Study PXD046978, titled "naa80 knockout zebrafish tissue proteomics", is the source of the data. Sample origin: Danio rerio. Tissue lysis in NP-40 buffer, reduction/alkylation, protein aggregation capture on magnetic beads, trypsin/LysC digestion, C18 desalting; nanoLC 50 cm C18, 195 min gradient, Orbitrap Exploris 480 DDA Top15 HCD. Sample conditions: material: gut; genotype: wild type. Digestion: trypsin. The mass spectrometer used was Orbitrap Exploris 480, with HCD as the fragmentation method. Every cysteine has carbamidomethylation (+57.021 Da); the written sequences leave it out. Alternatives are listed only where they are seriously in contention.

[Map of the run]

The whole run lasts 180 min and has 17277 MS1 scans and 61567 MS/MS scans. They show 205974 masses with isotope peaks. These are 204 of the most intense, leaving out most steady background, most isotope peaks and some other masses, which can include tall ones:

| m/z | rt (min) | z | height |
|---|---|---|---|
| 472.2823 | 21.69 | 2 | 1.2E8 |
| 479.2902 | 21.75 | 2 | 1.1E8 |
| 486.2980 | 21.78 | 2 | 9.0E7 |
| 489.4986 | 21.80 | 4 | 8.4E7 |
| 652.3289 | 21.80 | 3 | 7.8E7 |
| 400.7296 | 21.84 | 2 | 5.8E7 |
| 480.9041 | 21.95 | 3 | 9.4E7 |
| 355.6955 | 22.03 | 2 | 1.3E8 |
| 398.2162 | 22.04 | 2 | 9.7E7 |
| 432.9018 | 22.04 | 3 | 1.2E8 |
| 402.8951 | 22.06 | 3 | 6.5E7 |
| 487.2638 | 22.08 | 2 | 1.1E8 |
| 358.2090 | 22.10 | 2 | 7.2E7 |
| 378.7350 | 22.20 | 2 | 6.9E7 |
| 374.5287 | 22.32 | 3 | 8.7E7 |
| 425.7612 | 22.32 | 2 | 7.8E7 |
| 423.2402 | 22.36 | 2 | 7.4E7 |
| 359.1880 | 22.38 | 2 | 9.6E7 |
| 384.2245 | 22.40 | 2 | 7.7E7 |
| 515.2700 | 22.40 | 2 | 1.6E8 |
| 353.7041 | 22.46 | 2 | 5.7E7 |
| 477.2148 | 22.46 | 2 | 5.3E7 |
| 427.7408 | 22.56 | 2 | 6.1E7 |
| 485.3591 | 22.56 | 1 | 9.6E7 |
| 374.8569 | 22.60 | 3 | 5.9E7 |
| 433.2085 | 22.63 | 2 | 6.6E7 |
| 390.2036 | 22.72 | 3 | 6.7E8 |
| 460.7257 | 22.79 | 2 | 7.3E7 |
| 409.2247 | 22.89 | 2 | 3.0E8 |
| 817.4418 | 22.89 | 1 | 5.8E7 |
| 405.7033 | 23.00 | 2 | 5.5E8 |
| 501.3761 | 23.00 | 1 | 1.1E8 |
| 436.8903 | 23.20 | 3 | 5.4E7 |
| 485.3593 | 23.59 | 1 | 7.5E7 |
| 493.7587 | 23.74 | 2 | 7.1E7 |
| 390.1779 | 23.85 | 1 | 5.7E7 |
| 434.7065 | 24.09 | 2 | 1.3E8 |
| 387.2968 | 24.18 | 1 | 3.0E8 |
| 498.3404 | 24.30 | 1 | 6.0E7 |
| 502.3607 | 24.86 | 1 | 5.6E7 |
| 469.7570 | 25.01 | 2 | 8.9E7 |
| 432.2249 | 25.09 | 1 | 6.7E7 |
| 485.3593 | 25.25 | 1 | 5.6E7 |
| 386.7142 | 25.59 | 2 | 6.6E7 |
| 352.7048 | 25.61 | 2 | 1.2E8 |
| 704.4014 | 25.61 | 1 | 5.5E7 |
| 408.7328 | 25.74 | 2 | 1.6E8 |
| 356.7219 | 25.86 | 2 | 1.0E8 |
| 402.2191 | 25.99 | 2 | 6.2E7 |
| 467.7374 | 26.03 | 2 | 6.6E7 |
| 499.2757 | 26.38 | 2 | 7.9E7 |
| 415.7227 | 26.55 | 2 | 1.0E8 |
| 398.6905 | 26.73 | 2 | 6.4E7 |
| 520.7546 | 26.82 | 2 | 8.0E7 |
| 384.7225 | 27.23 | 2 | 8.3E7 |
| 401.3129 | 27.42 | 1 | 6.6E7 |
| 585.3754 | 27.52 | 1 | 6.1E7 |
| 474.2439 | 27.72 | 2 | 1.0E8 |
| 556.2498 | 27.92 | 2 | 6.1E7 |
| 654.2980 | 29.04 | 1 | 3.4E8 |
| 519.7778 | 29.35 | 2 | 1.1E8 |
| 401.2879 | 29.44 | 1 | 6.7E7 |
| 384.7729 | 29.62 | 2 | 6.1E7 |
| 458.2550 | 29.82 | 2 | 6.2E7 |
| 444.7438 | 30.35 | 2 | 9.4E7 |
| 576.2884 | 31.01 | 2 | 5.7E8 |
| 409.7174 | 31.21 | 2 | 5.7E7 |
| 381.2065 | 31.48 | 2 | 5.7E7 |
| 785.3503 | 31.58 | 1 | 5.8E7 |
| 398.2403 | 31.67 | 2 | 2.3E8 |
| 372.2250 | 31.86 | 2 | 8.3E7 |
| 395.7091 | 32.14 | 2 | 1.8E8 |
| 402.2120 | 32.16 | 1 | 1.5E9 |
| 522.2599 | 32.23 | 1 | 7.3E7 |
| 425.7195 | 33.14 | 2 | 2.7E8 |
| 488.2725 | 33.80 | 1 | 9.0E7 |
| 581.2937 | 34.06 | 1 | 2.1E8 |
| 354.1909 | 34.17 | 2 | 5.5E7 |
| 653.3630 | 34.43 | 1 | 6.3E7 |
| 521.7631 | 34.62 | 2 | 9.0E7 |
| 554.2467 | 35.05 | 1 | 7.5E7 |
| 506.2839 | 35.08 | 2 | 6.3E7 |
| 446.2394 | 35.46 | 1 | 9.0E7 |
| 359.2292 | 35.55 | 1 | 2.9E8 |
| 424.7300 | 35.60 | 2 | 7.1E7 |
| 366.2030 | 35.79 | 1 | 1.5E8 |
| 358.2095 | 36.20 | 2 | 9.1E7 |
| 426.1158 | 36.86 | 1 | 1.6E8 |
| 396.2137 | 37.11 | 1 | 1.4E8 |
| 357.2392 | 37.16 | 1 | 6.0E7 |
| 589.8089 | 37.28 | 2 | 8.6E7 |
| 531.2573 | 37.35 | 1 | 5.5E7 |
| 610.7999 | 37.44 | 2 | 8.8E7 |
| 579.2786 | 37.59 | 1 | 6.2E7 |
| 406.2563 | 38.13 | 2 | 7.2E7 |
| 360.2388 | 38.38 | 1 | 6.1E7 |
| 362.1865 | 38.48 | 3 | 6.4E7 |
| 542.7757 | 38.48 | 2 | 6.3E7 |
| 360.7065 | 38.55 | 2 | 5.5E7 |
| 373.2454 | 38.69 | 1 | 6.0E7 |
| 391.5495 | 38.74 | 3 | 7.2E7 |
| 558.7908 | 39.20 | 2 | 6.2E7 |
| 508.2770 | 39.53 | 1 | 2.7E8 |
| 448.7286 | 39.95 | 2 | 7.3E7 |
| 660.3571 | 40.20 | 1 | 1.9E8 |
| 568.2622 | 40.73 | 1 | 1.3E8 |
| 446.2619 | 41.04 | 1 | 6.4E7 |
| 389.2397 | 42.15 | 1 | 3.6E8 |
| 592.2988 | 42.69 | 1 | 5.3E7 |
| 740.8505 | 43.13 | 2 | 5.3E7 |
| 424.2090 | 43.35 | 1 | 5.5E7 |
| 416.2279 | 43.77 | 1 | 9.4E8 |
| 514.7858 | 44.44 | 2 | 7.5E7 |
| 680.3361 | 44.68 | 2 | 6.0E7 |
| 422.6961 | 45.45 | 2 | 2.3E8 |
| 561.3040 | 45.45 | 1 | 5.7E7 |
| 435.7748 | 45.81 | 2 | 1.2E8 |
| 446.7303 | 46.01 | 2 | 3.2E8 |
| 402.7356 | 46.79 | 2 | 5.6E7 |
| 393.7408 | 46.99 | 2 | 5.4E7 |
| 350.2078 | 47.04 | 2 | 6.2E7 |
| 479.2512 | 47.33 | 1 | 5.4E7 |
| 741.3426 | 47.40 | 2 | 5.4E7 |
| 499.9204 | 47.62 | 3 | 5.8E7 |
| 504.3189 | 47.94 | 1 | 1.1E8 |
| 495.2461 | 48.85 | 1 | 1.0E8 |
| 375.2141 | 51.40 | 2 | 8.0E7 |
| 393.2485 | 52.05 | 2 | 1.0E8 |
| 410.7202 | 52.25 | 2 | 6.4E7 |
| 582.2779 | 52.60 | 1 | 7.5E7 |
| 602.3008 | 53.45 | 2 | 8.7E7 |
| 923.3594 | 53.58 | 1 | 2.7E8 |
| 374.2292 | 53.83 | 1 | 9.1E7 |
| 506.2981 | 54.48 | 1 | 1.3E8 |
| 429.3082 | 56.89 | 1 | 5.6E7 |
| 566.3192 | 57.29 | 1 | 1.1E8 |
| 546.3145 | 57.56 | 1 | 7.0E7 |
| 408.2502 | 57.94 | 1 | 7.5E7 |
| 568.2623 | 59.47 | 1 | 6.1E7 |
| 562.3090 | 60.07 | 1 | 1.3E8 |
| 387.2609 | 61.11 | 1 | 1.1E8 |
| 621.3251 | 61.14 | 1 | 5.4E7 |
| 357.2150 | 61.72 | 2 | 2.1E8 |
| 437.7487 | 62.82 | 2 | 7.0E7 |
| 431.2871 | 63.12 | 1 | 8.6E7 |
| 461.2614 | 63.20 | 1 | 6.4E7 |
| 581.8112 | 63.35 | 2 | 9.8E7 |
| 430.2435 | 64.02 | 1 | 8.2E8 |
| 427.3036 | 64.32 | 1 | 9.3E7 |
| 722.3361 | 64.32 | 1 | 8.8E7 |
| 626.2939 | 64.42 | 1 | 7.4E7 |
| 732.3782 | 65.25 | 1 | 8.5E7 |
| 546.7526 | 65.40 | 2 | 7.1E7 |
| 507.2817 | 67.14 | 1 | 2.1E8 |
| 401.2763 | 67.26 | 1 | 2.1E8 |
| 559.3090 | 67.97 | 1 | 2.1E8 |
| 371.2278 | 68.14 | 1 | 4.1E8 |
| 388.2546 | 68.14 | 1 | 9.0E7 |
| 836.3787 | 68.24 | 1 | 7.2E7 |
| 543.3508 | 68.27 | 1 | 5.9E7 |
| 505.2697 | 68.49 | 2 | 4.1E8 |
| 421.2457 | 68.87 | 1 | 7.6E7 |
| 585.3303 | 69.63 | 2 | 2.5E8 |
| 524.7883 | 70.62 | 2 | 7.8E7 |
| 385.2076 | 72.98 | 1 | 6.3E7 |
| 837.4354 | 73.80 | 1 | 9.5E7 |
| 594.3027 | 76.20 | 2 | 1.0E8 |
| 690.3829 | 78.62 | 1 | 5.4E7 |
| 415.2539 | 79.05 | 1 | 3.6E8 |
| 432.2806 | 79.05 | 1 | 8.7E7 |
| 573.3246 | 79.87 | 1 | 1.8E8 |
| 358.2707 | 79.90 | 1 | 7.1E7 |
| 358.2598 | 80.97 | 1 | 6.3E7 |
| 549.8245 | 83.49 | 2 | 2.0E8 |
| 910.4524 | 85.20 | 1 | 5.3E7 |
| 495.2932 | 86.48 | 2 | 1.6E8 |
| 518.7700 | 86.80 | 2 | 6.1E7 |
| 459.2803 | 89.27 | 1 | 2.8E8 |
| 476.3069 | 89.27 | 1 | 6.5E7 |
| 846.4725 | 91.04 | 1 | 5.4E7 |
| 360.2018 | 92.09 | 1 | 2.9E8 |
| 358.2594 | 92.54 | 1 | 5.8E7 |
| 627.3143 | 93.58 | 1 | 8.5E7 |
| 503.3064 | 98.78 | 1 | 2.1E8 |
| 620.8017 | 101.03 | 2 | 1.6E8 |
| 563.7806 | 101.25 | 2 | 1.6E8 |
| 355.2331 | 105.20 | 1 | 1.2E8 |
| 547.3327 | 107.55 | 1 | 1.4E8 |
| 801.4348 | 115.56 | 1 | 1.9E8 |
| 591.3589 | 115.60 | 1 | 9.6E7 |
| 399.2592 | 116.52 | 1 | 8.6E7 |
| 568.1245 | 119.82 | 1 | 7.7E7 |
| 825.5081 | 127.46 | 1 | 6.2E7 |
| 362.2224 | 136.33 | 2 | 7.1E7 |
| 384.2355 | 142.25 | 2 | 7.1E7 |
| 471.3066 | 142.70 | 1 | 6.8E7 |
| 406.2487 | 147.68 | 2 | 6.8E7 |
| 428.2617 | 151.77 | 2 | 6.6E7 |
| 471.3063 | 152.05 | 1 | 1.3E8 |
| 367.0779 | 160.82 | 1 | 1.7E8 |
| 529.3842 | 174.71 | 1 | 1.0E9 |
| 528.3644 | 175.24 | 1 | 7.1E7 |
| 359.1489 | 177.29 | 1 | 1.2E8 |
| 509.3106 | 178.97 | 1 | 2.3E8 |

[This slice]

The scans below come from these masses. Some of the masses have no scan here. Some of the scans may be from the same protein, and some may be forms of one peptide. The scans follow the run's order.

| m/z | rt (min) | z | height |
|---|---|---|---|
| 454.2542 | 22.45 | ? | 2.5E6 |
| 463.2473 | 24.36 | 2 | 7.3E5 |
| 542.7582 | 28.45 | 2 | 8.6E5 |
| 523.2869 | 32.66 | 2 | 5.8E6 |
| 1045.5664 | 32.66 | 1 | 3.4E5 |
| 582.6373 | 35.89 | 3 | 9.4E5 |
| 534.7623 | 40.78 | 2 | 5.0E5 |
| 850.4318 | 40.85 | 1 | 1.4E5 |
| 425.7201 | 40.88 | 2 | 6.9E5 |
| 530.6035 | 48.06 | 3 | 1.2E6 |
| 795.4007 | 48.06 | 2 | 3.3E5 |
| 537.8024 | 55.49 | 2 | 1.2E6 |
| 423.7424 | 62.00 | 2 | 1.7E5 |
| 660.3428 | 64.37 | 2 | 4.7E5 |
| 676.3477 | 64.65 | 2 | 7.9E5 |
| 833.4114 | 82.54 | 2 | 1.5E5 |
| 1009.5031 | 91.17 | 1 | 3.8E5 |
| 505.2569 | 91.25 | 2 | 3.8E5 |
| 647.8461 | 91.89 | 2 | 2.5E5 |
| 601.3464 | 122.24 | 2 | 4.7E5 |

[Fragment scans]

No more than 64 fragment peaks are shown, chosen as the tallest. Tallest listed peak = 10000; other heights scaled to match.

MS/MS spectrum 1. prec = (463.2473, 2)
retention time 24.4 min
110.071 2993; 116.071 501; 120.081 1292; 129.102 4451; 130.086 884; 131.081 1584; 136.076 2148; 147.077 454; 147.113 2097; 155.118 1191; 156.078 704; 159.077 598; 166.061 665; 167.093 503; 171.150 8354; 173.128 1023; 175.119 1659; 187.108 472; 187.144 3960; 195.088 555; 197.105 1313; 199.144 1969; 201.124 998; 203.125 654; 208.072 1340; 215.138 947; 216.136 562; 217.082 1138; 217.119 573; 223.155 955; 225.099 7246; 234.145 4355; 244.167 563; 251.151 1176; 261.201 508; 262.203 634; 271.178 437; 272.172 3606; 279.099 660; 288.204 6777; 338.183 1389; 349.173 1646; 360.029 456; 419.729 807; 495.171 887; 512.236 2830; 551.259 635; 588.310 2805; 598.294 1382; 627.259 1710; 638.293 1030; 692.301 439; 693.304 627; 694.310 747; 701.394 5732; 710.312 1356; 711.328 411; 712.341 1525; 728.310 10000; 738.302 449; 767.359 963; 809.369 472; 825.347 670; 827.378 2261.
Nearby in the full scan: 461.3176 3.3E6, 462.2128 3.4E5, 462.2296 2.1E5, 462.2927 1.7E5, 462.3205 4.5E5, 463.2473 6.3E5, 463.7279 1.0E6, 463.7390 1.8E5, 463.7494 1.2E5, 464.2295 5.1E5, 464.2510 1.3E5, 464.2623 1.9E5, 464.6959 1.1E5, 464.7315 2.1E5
Peak assignments: 110.071 [imm. H], 175.119 [y1], 197.105 [a2], 225.099 [b2], 271.178 [y2-NH3], 288.204 [y2], 338.183 [b3], 419.729 [y7²⁺], 588.310 [y5], 638.293 [b6], 701.394 [y6]
Assignment: SHLNADIR
Reliability: very high

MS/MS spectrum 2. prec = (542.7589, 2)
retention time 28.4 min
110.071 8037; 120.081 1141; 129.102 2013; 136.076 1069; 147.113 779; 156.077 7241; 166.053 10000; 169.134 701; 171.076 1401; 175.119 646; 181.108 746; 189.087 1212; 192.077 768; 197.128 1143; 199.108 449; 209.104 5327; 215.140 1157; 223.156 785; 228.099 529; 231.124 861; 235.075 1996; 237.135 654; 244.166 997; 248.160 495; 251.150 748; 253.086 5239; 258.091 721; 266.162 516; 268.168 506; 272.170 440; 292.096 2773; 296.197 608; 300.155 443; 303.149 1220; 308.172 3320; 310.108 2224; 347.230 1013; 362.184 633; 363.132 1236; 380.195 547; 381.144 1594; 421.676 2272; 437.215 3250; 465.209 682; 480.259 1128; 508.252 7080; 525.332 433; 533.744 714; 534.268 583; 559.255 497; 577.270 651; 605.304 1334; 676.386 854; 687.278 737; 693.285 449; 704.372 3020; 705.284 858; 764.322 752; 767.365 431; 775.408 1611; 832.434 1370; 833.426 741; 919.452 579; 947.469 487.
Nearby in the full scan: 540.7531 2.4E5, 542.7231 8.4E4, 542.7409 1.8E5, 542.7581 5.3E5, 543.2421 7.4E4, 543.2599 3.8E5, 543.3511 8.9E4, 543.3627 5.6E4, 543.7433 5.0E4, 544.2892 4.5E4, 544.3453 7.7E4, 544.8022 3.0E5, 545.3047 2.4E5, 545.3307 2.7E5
Peak assignments: 110.071 [imm. H], 166.053 [y1], 169.134 [int. PV-CO], 181.108 [a2], 189.087 [y2-CH4SO], 197.128 [int. PV], 209.104 [b2], 235.075 [y2-H2O], 237.135 [int. HV], 253.086 [y2], 268.168 [int. APV], 292.096 [y3-H2O], 300.155 [int. VEA], 308.172 [b3], 310.108 [y3], 363.132 [y4-H2O], 381.144 [y4], 437.215 [b4], 480.259 [a5], 508.252 [b5], 559.255 [y6-H2O], 577.270 [y6], 605.304 [b6], 704.372 [b7], 775.408 [b8], 832.434 [b9]
Assignment: AHVEAPVAGSM[Oxidation]
Reliability: very high

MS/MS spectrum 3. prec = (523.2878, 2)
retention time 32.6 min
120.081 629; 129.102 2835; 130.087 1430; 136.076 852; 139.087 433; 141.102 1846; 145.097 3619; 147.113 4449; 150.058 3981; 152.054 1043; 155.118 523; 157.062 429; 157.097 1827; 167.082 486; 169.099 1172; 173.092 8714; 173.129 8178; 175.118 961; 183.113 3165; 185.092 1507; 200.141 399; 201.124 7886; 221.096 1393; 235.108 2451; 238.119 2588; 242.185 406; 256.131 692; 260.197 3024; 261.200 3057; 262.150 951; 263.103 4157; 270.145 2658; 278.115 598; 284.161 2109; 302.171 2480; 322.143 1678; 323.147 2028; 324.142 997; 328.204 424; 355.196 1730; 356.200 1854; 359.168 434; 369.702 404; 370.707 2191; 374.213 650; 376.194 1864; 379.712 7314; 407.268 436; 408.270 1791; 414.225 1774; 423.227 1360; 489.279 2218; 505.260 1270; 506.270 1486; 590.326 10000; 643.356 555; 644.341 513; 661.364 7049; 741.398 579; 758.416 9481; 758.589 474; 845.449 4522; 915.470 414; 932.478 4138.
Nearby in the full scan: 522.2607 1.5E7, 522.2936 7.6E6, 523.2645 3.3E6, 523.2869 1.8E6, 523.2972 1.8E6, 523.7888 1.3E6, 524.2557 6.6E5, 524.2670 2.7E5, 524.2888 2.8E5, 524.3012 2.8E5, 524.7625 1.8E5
Peak assignments: 141.102 [int. PA-CO], 145.097 [int. AT-CO], 157.097 [int. SP-CO], 167.082 [int. SP-H2O], 169.099 [int. PA], 173.092 [int. AT], 173.129 [a2], 175.118 [y1], 183.113 [b2-H2O], 185.092 [int. SP], 201.124 [b2], 238.119 [int. SPA-H2O], 256.131 [int. SPA], 262.150 [y2], 270.145 [b3-H2O], 359.168 [y3-NH3], 370.707 [y7-H2O²⁺], 376.194 [y3], 379.712 [y7²⁺], 414.225 [y8-H2O²⁺], 423.227 [y8²⁺], 489.279 [y4], 590.326 [y5], 643.356 [y6-H2O], 644.341 [y6-NH3], 661.364 [y6], 758.416 [y7], 845.449 [y8], 932.478 [y9]
Assignment: LSSPATLNSR
Reliability: very high

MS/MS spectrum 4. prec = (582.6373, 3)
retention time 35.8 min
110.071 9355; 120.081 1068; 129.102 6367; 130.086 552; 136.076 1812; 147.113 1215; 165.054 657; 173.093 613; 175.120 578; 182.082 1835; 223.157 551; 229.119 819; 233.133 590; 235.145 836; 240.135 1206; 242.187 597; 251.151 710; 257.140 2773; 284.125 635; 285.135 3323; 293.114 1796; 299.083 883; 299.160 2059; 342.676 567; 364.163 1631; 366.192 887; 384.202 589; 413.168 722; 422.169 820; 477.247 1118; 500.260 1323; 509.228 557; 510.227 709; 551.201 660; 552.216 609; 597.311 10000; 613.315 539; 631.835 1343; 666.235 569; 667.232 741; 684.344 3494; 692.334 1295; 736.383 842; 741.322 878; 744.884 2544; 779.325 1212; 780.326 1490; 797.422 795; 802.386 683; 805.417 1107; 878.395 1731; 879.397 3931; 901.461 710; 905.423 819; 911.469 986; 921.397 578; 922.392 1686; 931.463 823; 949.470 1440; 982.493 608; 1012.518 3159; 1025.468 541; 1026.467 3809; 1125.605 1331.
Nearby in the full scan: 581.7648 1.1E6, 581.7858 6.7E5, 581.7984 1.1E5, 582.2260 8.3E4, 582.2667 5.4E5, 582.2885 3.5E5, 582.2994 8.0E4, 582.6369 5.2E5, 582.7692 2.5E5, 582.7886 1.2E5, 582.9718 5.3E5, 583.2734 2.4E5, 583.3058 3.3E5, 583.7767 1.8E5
Peak assignments: 110.071 [imm. H], 175.120 [y1], 223.157 [int. HI-CO], 240.135 [b3-H2O], 251.151 [int. HI], 299.160 [y5²⁺], 342.676 [y6²⁺], 364.163 [int. PEH], 477.247 [int. IPEH], 500.260 [y4], 597.311 [y5], 631.835 [y11²⁺], 684.344 [y6], 692.334 [int. PEHITN], 744.884 [y13²⁺], 797.422 [y7], 911.469 [y8], 931.463 [b9-H2O], 949.470 [b9], 1012.518 [y9], 1125.605 [y10]
Assignment: GSIPEHITNLSPSHTR
Reliability: very high
Another precursor seems to contribute: HFVLDECDK (2+), giving 147.113 [y1], 285.135 [b2], 384.202 [b3], 422.169 [y3], 779.325 [y6], 878.395 [y7], 1025.468 [y8]

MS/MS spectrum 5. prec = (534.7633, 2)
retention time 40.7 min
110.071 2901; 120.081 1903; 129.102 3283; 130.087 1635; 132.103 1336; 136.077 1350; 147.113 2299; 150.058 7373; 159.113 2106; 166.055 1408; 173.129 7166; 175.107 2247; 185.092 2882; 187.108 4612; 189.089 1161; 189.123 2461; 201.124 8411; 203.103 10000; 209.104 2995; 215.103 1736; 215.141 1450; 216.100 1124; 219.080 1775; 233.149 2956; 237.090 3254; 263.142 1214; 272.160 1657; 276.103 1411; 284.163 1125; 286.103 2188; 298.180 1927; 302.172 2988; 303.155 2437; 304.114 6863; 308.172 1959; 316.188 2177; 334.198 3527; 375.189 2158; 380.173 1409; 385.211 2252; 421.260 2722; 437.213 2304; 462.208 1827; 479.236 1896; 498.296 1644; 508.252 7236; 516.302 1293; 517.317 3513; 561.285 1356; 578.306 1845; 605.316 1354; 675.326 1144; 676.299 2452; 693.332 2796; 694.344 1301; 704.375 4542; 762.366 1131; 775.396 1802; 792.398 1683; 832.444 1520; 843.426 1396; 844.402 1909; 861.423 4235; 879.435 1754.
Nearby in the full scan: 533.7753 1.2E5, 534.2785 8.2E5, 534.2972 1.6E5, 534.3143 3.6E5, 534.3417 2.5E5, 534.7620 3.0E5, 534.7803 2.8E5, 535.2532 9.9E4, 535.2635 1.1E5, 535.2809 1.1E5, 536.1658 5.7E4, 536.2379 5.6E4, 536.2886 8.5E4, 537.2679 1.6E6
Relative to scan 2, this peptide measures about 15.99 Da lighter. The peaks in common include that scan's b2, b3, b4, b5, b7 and b9. Shifted by that mass: that scan's y1 to 150.058, y2 to 237.090.
Peak assignments: 110.071 [imm. H], 150.058 [y1], 209.104 [b2], 216.100 [int. AGS], 219.080 [y2-H2O], 237.090 [y2], 276.103 [y3-H2O], 303.155 [b6²⁺], 308.172 [b3], 437.213 [b4], 508.252 [b5], 704.375 [b7], 832.444 [b9]
Assignment: AHVEAPVAGSM
Reliability: very high

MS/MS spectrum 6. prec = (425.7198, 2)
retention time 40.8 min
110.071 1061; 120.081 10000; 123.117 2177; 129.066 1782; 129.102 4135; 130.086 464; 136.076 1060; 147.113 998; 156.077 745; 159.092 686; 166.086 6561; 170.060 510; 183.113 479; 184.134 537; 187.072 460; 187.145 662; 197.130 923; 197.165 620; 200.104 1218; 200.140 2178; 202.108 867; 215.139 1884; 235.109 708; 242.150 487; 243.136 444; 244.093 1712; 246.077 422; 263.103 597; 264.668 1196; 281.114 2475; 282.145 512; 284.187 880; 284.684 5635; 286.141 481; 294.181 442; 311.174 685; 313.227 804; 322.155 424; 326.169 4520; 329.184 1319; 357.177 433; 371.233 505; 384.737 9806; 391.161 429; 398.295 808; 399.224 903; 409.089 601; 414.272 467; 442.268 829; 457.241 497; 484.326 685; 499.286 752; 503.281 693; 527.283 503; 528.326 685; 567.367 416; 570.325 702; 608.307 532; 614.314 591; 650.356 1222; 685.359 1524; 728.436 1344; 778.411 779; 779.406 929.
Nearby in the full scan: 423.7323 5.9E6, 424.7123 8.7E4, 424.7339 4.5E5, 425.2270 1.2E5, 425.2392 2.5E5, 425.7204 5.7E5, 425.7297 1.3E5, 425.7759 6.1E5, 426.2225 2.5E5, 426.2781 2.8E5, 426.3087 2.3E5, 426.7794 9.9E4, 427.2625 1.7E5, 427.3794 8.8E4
Peak assignments: 120.081 [imm. F], 166.086 [y1], 183.113 [b2-NH3], 200.140 [b2], 242.150 [int. IGA], 244.093 [int. GAD], 263.103 [y2-H2O], 281.114 [y2], 311.174 [b3-H2O], 329.184 [b3], 357.177 [int. IGAD], 391.161 [y4-H2O], 414.272 [a4], 442.268 [b4], 499.286 [b5], 570.325 [b6], 685.359 [b7], 779.406 [y7]
Assignment: AKEIGADF
Reliability: very high

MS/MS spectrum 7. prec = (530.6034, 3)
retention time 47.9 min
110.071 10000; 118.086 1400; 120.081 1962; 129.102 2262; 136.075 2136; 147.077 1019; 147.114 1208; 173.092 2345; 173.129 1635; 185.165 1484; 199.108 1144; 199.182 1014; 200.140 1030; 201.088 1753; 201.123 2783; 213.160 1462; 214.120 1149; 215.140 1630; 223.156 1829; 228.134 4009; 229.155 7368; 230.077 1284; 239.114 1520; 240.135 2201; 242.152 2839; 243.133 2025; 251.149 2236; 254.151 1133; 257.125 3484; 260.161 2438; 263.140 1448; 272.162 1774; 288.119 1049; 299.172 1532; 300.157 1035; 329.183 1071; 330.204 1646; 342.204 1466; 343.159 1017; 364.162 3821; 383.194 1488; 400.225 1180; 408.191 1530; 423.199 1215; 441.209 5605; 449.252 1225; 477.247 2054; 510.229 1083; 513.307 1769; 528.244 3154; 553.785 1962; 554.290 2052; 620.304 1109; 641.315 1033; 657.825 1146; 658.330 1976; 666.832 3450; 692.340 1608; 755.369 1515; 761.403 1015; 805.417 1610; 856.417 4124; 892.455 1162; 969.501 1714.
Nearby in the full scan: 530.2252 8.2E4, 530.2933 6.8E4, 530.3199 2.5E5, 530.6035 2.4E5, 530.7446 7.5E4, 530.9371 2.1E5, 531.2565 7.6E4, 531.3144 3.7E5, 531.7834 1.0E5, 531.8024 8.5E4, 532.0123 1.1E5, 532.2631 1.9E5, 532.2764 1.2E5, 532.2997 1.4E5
Relative to scan 4, this peptide measures about 156.10 Da lighter. Shifted by that mass: that scan's y5 to 441.209 (y4 here), y6 to 528.244 (y5 here), y8 to 755.369 (y7 here), y9 to 856.417 (y8 here), y10 to 969.501 (y9 here).
Peak assignments: 110.071 [imm. H], 239.114 [y2-H2O], 240.135 [b3-H2O], 257.125 [y2], 329.183 [int. ITN], 364.162 [int. PEH], 423.199 [y4-H2O], 441.209 [y4], 477.247 [int. IPEH], 510.229 [y5-H2O], 528.244 [y5], 553.785 [y10²⁺], 554.290 [y10²⁺ isotope], 657.825 [y12-H2O²⁺], 666.832 [y12²⁺], 692.340 [int. PEHITN], 755.369 [y7], 856.417 [y8], 969.501 [y9]
Assignment: GSIPEHITNLSPSHT
Reliability: very high

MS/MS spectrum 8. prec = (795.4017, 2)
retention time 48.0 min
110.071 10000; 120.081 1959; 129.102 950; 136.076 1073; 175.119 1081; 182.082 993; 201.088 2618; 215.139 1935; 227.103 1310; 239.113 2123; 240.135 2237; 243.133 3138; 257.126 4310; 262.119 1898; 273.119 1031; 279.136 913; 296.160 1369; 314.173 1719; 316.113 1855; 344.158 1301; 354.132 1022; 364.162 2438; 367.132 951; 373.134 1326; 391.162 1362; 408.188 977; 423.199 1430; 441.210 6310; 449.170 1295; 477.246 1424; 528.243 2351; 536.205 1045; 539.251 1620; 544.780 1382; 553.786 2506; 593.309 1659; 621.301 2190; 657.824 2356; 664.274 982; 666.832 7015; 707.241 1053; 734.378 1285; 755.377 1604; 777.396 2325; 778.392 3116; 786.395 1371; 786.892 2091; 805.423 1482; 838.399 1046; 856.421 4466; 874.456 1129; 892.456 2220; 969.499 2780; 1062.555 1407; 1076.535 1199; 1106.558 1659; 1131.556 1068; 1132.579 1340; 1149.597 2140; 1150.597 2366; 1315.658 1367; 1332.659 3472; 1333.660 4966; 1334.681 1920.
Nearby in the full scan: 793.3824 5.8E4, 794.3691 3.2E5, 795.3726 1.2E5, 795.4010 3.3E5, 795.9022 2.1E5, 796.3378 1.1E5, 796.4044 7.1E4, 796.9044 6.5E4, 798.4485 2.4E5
The same neutral mass as scan 7, at another charge and at about the same time. The peaks in common include that scan's y2, y4, y5, y7, y8, y9, y10²⁺ and y12²⁺.
Peak assignments: 110.071 [imm. H], 215.139 [int. IT], 227.103 [int. PE], 239.113 [y2-H2O], 240.135 [b3-H2O], 257.126 [y2], 344.158 [y3], 364.162 [int. PEH], 423.199 [y4-H2O], 441.210 [y4], 477.246 [int. IPEH], 528.243 [y5], 544.780 [y10-H2O²⁺], 553.786 [y10²⁺], 593.309 [a6], 621.301 [b6], 657.824 [y12-H2O²⁺], 666.832 [y12²⁺], 734.378 [b7], 755.377 [y7], 786.395 [precursor-H2O²⁺], 786.892 [precursor-NH3²⁺], 838.399 [y8-H2O], 856.421 [y8], 969.499 [y9], 1062.555 [b10], 1106.558 [y10], 1132.579 [b11-NH3], 1149.597 [b11], 1150.597 [b11 isotope], 1315.658 [b13-H2O], 1332.659 [y12], 1333.660 [b13]
Assignment: GSIPEHITNLSPSHT
Reliability: very high

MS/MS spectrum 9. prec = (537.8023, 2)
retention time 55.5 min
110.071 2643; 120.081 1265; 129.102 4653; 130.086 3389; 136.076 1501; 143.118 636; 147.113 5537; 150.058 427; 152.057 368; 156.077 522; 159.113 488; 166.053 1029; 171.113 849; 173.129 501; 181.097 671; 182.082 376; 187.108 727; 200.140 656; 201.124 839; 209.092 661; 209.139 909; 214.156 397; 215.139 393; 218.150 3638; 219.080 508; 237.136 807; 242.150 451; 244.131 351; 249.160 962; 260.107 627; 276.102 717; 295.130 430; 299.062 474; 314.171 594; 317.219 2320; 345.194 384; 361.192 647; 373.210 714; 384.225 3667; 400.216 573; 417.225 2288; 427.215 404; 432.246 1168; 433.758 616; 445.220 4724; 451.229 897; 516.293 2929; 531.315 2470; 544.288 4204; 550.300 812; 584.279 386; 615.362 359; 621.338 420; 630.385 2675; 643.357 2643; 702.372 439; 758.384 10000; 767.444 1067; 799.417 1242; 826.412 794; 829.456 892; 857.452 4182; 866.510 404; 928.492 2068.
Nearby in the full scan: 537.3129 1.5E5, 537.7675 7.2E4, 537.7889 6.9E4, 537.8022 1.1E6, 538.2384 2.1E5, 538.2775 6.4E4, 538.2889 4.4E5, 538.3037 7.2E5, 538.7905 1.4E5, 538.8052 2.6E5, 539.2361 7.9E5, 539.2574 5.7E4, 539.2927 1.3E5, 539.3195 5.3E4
Peak assignments: 110.071 [imm. H], 129.102 [y1-H2O], 130.086 [y1-NH3], 143.118 [int. VA-CO], 147.113 [y1], 171.113 [int. VA], 181.097 [a2], 200.140 [y2-H2O], 201.124 [y2-NH3], 209.092 [b2], 209.139 [int. VH-CO], 218.150 [y2], 237.136 [int. VH], 314.171 [int. VVD], 317.219 [y3], 384.225 [y7²⁺], 417.225 [a4], 432.246 [y4], 433.758 [y8²⁺], 445.220 [b4], 451.229 [int. HVVD], 516.293 [a5], 531.315 [y5], 544.288 [b5], 615.362 [a6], 630.385 [y6], 643.357 [b6], 758.384 [b7], 767.444 [y7], 829.456 [a8], 857.452 [b8], 866.510 [y8], 928.492 [b9]
Assignment: [Gln->pyro-Glu]-QPVHVVDVAK
Reliability: very high

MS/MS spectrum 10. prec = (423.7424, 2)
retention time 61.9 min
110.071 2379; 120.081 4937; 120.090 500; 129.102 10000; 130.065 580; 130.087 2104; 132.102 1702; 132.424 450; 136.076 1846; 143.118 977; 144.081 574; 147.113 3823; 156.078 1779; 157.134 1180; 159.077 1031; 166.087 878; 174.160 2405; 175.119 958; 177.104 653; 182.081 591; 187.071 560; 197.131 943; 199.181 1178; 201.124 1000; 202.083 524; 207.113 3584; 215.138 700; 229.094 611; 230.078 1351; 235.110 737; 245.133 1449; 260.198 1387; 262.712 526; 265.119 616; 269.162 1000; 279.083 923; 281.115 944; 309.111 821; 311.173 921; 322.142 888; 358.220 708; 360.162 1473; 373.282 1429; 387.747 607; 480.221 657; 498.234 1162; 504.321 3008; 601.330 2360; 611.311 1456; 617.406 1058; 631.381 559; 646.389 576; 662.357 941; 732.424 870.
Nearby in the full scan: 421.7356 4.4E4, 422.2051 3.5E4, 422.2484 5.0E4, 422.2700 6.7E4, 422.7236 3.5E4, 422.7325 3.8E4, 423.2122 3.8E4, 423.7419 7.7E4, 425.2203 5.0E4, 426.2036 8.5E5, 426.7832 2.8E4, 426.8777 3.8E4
Peak assignments: 129.102 [y1-H2O], 130.087 [y1-NH3], 147.113 [y1], 202.083 [a2], 230.078 [b2], 260.198 [y2], 358.220 [int. IML], 360.162 [int. DIM], 373.282 [y3], 504.321 [y4], 617.406 [y5], 732.424 [y6]
Assignment: NDIMLIK
Reliability: moderate
Runners-up: NDLMLLK, very low
These differ only by I and L, which have the same mass.

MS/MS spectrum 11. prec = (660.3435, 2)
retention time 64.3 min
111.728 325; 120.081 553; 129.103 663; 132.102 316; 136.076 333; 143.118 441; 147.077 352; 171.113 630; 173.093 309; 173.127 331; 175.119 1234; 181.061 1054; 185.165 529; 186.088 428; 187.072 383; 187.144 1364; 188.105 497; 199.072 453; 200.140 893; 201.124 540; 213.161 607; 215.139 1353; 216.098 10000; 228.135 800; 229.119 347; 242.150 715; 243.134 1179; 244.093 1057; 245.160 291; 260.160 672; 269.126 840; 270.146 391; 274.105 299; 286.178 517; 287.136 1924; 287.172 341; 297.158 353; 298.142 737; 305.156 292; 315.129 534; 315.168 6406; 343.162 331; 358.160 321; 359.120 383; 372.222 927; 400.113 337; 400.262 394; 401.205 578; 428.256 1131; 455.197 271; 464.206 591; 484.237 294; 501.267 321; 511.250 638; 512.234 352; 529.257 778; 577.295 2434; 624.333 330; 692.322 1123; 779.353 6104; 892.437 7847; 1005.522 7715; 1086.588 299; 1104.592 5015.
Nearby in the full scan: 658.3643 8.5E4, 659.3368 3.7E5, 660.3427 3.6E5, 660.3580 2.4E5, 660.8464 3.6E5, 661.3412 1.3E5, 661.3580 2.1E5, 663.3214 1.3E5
Peak assignments: 173.127 [int. IS-CO], 175.119 [y1], 185.165 [int. VI-CO], 188.105 [a2], 199.072 [b2-NH3], 200.140 [int. QV-CO], 201.124 [int. IS], 213.161 [int. VI], 216.098 [b2], 228.135 [int. QV], 229.119 [int. DL], 287.172 [a3], 297.158 [b3-H2O], 298.142 [b3-NH3], 315.168 [b3], 428.256 [b4], 464.206 [y4], 577.295 [y5], 692.322 [y6], 779.353 [y7], 892.437 [y8], 1005.522 [y9], 1086.588 [y10-H2O], 1104.592 [y10]
Assignment: SQVIISDLSSDR
Reliability: very high

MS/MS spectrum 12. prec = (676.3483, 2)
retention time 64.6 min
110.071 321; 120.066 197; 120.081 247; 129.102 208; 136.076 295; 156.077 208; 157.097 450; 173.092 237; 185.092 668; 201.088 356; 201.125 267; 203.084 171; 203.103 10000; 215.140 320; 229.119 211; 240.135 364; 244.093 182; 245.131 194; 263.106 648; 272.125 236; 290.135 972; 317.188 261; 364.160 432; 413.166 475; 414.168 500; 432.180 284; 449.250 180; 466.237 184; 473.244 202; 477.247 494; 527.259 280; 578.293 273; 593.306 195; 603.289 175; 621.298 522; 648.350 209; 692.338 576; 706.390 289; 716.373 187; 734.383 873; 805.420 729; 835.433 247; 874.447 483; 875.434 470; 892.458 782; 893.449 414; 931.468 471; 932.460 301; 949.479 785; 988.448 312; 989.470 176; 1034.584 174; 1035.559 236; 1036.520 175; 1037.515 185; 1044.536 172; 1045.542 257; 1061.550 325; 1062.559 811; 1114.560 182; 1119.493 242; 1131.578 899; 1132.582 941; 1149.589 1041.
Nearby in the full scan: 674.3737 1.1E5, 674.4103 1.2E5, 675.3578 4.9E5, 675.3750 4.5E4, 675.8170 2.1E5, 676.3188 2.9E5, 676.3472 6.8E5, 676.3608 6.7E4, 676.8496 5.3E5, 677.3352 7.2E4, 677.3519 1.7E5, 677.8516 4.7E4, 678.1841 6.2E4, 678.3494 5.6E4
Compared with scan 8, the neutral mass is about 238.11 Da lighter. Shared peaks include scan 8's b6, b7, b10 and b11. Moved by the same mass: that scan's y4 to 203.103 (y2 here), y5 to 290.135 (y3 here).
Peak assignments: 110.071 [imm. H], 185.092 [y2-H2O], 201.125 [int. SI], 203.103 [y2], 215.140 [int. IT], 240.135 [b3-H2O], 272.125 [y3-H2O], 290.135 [y3], 364.160 [int. PEH], 477.247 [int. IPEH], 578.293 [int. PEHIT], 593.306 [a6], 603.289 [b6-H2O], 621.298 [b6], 692.338 [int. PEHITN], 706.390 [a7], 716.373 [b7-H2O], 734.383 [b7], 835.433 [b8], 931.468 [b9-H2O], 949.479 [b9], 1062.559 [b10], 1131.578 [b11-H2O], 1132.582 [b11-H2O isotope], 1149.589 [b11]
Assignment: GSIPEHITNLSPS
Reliability: very high

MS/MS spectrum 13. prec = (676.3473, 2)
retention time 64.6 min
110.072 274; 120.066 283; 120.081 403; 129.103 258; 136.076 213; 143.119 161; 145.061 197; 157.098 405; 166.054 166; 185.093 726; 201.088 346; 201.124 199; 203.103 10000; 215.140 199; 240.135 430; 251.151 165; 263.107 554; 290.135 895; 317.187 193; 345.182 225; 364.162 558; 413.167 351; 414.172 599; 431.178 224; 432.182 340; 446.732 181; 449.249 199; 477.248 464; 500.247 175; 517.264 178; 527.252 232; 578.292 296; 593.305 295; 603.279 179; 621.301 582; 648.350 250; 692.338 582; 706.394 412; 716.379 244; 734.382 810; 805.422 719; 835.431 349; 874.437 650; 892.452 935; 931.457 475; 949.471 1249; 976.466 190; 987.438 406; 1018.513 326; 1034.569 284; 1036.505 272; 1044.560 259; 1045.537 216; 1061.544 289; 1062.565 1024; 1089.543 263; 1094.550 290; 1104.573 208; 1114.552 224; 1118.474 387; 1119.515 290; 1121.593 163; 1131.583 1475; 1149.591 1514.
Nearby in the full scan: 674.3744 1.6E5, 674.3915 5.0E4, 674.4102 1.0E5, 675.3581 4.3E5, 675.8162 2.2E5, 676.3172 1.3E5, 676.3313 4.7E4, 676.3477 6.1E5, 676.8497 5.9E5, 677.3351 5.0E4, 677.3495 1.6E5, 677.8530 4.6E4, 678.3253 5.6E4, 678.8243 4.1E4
Same precursor as scan 12 and at about the same time. Shared peaks include scan 12's b6, b7, b8, b9, b10, b11, y2 and y3.
Peak assignments: 110.072 [imm. H], 145.061 [b2], 185.093 [y2-H2O], 201.124 [int. SI], 203.103 [y2], 215.140 [int. IT], 240.135 [b3-H2O], 251.151 [int. HI], 290.135 [y3], 364.162 [int. PEH], 477.248 [int. IPEH], 517.264 [y5], 578.292 [int. PEHIT], 593.305 [a6], 621.301 [b6], 692.338 [int. PEHITN], 706.394 [a7], 716.379 [b7-H2O], 734.382 [b7], 835.431 [b8], 931.457 [b9-H2O], 949.471 [b9], 1034.569 [a10], 1045.537 [b10-NH3], 1062.565 [b10], 1094.550 [y10], 1121.593 [a11], 1131.583 [b11-H2O], 1149.591 [b11]
Assignment: GSIPEHITNLSPS
Reliability: very high

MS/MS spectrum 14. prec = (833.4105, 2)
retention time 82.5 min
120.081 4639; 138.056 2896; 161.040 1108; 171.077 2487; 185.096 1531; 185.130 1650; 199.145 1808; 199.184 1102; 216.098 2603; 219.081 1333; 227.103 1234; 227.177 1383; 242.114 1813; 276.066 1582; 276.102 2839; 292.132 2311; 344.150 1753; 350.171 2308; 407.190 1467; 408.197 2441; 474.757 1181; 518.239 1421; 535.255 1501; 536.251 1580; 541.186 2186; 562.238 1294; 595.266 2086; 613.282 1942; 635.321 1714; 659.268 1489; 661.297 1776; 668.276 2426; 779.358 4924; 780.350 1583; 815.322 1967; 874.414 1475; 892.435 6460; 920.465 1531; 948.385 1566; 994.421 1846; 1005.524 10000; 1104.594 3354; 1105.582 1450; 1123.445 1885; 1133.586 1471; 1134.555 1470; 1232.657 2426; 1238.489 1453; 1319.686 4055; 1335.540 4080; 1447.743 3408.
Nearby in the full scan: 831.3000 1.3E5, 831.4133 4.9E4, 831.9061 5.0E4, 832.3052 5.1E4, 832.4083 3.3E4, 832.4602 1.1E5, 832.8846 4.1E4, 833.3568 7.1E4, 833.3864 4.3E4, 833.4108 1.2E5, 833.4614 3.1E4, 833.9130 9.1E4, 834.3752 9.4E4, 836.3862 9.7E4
Compared with scan 11, this peptide measures about 346.13 Da heavier. Recurring here: scan 11's y7, y8, y9 and y10. Moved by the same mass: scan 11's b2 to 562.238 (b6 here), b3 to 661.297 (b7 here).
Peak assignments: 216.098 [int. GAS], 219.081 [b2], 276.102 [b3], 562.238 [b6], 661.297 [b7], 779.358 [y7], 892.435 [y8], 1005.524 [y9], 1104.594 [y10], 1232.657 [y11], 1319.686 [y12], 1447.743 [y14]
Assignment: AM[Oxidation]GASQVIISDLSSDR
Reliability: very high

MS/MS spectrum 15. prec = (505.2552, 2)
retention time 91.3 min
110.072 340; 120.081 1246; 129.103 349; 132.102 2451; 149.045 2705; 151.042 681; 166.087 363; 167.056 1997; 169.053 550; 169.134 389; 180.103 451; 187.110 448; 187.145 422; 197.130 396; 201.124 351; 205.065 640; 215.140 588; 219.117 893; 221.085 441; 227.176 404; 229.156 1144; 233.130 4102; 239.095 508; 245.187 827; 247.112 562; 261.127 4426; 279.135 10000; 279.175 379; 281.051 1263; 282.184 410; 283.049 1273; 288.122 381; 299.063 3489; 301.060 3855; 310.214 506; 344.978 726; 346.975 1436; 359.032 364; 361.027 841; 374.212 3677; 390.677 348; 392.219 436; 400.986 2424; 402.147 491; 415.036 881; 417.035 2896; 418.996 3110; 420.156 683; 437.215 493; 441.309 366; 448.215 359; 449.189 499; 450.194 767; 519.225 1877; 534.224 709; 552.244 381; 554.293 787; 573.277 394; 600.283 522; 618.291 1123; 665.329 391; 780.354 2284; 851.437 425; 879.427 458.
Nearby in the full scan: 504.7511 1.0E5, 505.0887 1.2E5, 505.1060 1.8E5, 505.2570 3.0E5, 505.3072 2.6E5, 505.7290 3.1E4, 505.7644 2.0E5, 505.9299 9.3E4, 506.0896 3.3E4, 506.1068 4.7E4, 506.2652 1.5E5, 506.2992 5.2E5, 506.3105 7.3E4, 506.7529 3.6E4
Peak assignments: 205.065 [b2], 279.135 [y2], 374.212 [y3-H2O], 392.219 [y3], 402.147 [b4-H2O], 420.156 [b4], 519.225 [b5], 554.293 [b6-CH4SO], 600.283 [b6-H2O], 618.291 [b6]
Assignment: M[Oxidation]GSQVVIPY
Reliability: very high

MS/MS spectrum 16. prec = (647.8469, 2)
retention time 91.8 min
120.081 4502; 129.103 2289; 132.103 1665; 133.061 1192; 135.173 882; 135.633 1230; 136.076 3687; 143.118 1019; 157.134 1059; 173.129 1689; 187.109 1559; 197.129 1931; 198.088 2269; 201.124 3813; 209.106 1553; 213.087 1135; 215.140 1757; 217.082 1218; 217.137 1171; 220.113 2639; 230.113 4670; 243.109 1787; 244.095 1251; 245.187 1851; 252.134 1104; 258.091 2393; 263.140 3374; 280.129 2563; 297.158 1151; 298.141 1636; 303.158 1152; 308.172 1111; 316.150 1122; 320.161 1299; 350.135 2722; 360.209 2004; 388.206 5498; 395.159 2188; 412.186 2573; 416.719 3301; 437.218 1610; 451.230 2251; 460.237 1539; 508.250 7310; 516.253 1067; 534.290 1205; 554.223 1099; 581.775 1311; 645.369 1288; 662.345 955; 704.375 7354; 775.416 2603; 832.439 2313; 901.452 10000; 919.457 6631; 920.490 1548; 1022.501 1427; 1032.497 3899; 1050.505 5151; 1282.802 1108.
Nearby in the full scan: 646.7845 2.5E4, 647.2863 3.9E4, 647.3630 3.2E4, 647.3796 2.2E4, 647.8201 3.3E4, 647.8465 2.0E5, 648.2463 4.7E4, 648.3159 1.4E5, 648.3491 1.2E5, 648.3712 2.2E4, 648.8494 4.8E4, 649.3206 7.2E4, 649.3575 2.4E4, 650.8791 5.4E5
Compared with scan 5, this peptide measures about 226.17 Da heavier. The peaks in common include scan 5's b2, b3, b4, b5, b6²⁺, b7 and b9.
Peak assignments: 132.103 [y1], 197.129 [int. PV], 209.106 [b2], 245.187 [y2], 280.129 [int. EAP-H2O], 298.141 [int. EAP], 303.158 [b6²⁺], 308.172 [b3], 388.206 [b8²⁺], 416.719 [b9²⁺], 437.218 [b4], 451.230 [b10-H2O²⁺], 460.237 [b10²⁺], 508.250 [b5], 704.375 [b7], 775.416 [b8], 832.439 [b9], 901.452 [b10-H2O], 919.457 [b10], 1032.497 [b11-H2O], 1050.505 [b11]
Assignment: AHVEAPVAGSMIL
Reliability: very high

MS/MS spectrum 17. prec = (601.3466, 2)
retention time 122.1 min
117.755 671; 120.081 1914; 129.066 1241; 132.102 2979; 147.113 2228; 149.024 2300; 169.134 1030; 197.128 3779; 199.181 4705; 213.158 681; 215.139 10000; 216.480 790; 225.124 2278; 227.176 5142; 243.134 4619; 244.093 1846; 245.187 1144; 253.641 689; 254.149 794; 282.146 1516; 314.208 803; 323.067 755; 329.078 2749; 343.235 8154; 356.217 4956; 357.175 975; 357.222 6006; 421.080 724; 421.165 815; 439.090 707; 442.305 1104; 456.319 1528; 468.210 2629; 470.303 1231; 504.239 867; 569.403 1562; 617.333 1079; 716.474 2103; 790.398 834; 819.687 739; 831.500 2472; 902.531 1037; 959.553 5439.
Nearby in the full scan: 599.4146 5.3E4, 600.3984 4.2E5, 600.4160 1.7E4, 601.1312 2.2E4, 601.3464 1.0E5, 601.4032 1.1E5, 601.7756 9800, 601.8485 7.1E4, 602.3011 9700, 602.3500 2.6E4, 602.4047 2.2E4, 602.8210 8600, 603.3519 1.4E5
Peak assignments: 120.081 [imm. F], 129.066 [int. GA], 147.113 [y1], 169.134 [int. PV-CO], 197.128 [int. PV], 199.181 [int. LL-CO], 215.139 [a2], 225.124 [b2-H2O], 227.176 [int. LL], 243.134 [b2], 244.093 [int. GAD], 282.146 [b3-H2O], 343.235 [y3], 357.175 [int. IGAD], 456.319 [y4], 468.210 [b5-H2O], 569.403 [y5], 716.474 [y6], 831.500 [y7], 902.531 [y8], 959.553 [y9]
Assignment: EIGADFLLPVK
Reliability: very high

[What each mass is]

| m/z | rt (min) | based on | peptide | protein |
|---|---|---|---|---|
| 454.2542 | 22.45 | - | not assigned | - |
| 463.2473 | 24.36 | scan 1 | SHLNADIR | ndufa9a |
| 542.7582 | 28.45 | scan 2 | AHVEAPVAGSM[Oxidation] | mt-nd4 |
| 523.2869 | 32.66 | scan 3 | LSSPATLNSR | Trypsin (P00761) of Sus scrofa, a contaminant |
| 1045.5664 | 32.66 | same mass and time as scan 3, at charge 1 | LSSPATLNSR | Trypsin (P00761) of Sus scrofa, a contaminant |
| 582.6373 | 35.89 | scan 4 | GSIPEHITNLSPSHTR | mt-nd4 |
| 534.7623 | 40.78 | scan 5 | AHVEAPVAGSM | mt-nd4 |
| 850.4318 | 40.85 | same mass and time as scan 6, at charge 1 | AKEIGADF | sord |
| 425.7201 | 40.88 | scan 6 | AKEIGADF | sord |
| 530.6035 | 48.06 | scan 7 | GSIPEHITNLSPSHT | mt-nd4 |
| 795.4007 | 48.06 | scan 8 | GSIPEHITNLSPSHT | mt-nd4 |
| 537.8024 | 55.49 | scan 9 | [Gln->pyro-Glu]-QPVHVVDVAK | ndufa9a |
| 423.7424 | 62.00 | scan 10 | NDIMLIK (I or L uncertain) | Trypsin (P00761) of Sus scrofa, a contaminant |
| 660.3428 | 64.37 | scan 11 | SQVIISDLSSDR | sord |
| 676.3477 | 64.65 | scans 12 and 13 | GSIPEHITNLSPS | mt-nd4 |
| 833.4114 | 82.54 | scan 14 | AM[Oxidation]GASQVIISDLSSDR | sord |
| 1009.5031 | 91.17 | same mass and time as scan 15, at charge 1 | M[Oxidation]GSQVVIPY | ndufa9a |
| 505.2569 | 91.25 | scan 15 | M[Oxidation]GSQVVIPY | ndufa9a |
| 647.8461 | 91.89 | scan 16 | AHVEAPVAGSMIL | mt-nd4 |
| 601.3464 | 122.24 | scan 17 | EIGADFLLPVK | sord |

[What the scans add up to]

- Scans 1, 9 and 15: 3 peptides of NADH dehydrogenase [ubiquinone] 1 alpha subcomplex subunit 9, mitochondrial (ndufa9a, A8E515). These scans cover residues 78-86, 170-177 and 241-250 of its 380 residues.
- Scans 2, 4, 5, 7, 8, 12, 13 and 16: 5 peptides of NADH-ubiquinone oxidoreductase chain 4 (mt-nd4, Q9MIY1). These scans cover residues 220-232 and 418-433 of its 460 residues.
- Scans 3 and 10: 2 peptides of Trypsin (P00761, Sus scrofa), a common contaminant. These scans cover residues 91-107 of its 231 residues.
- Scans 6, 11, 14 and 17: 4 peptides of Sorbitol dehydrogenase (sord, F1Q713). These scans cover residues 190-205 and 209-221 of its 354 residues.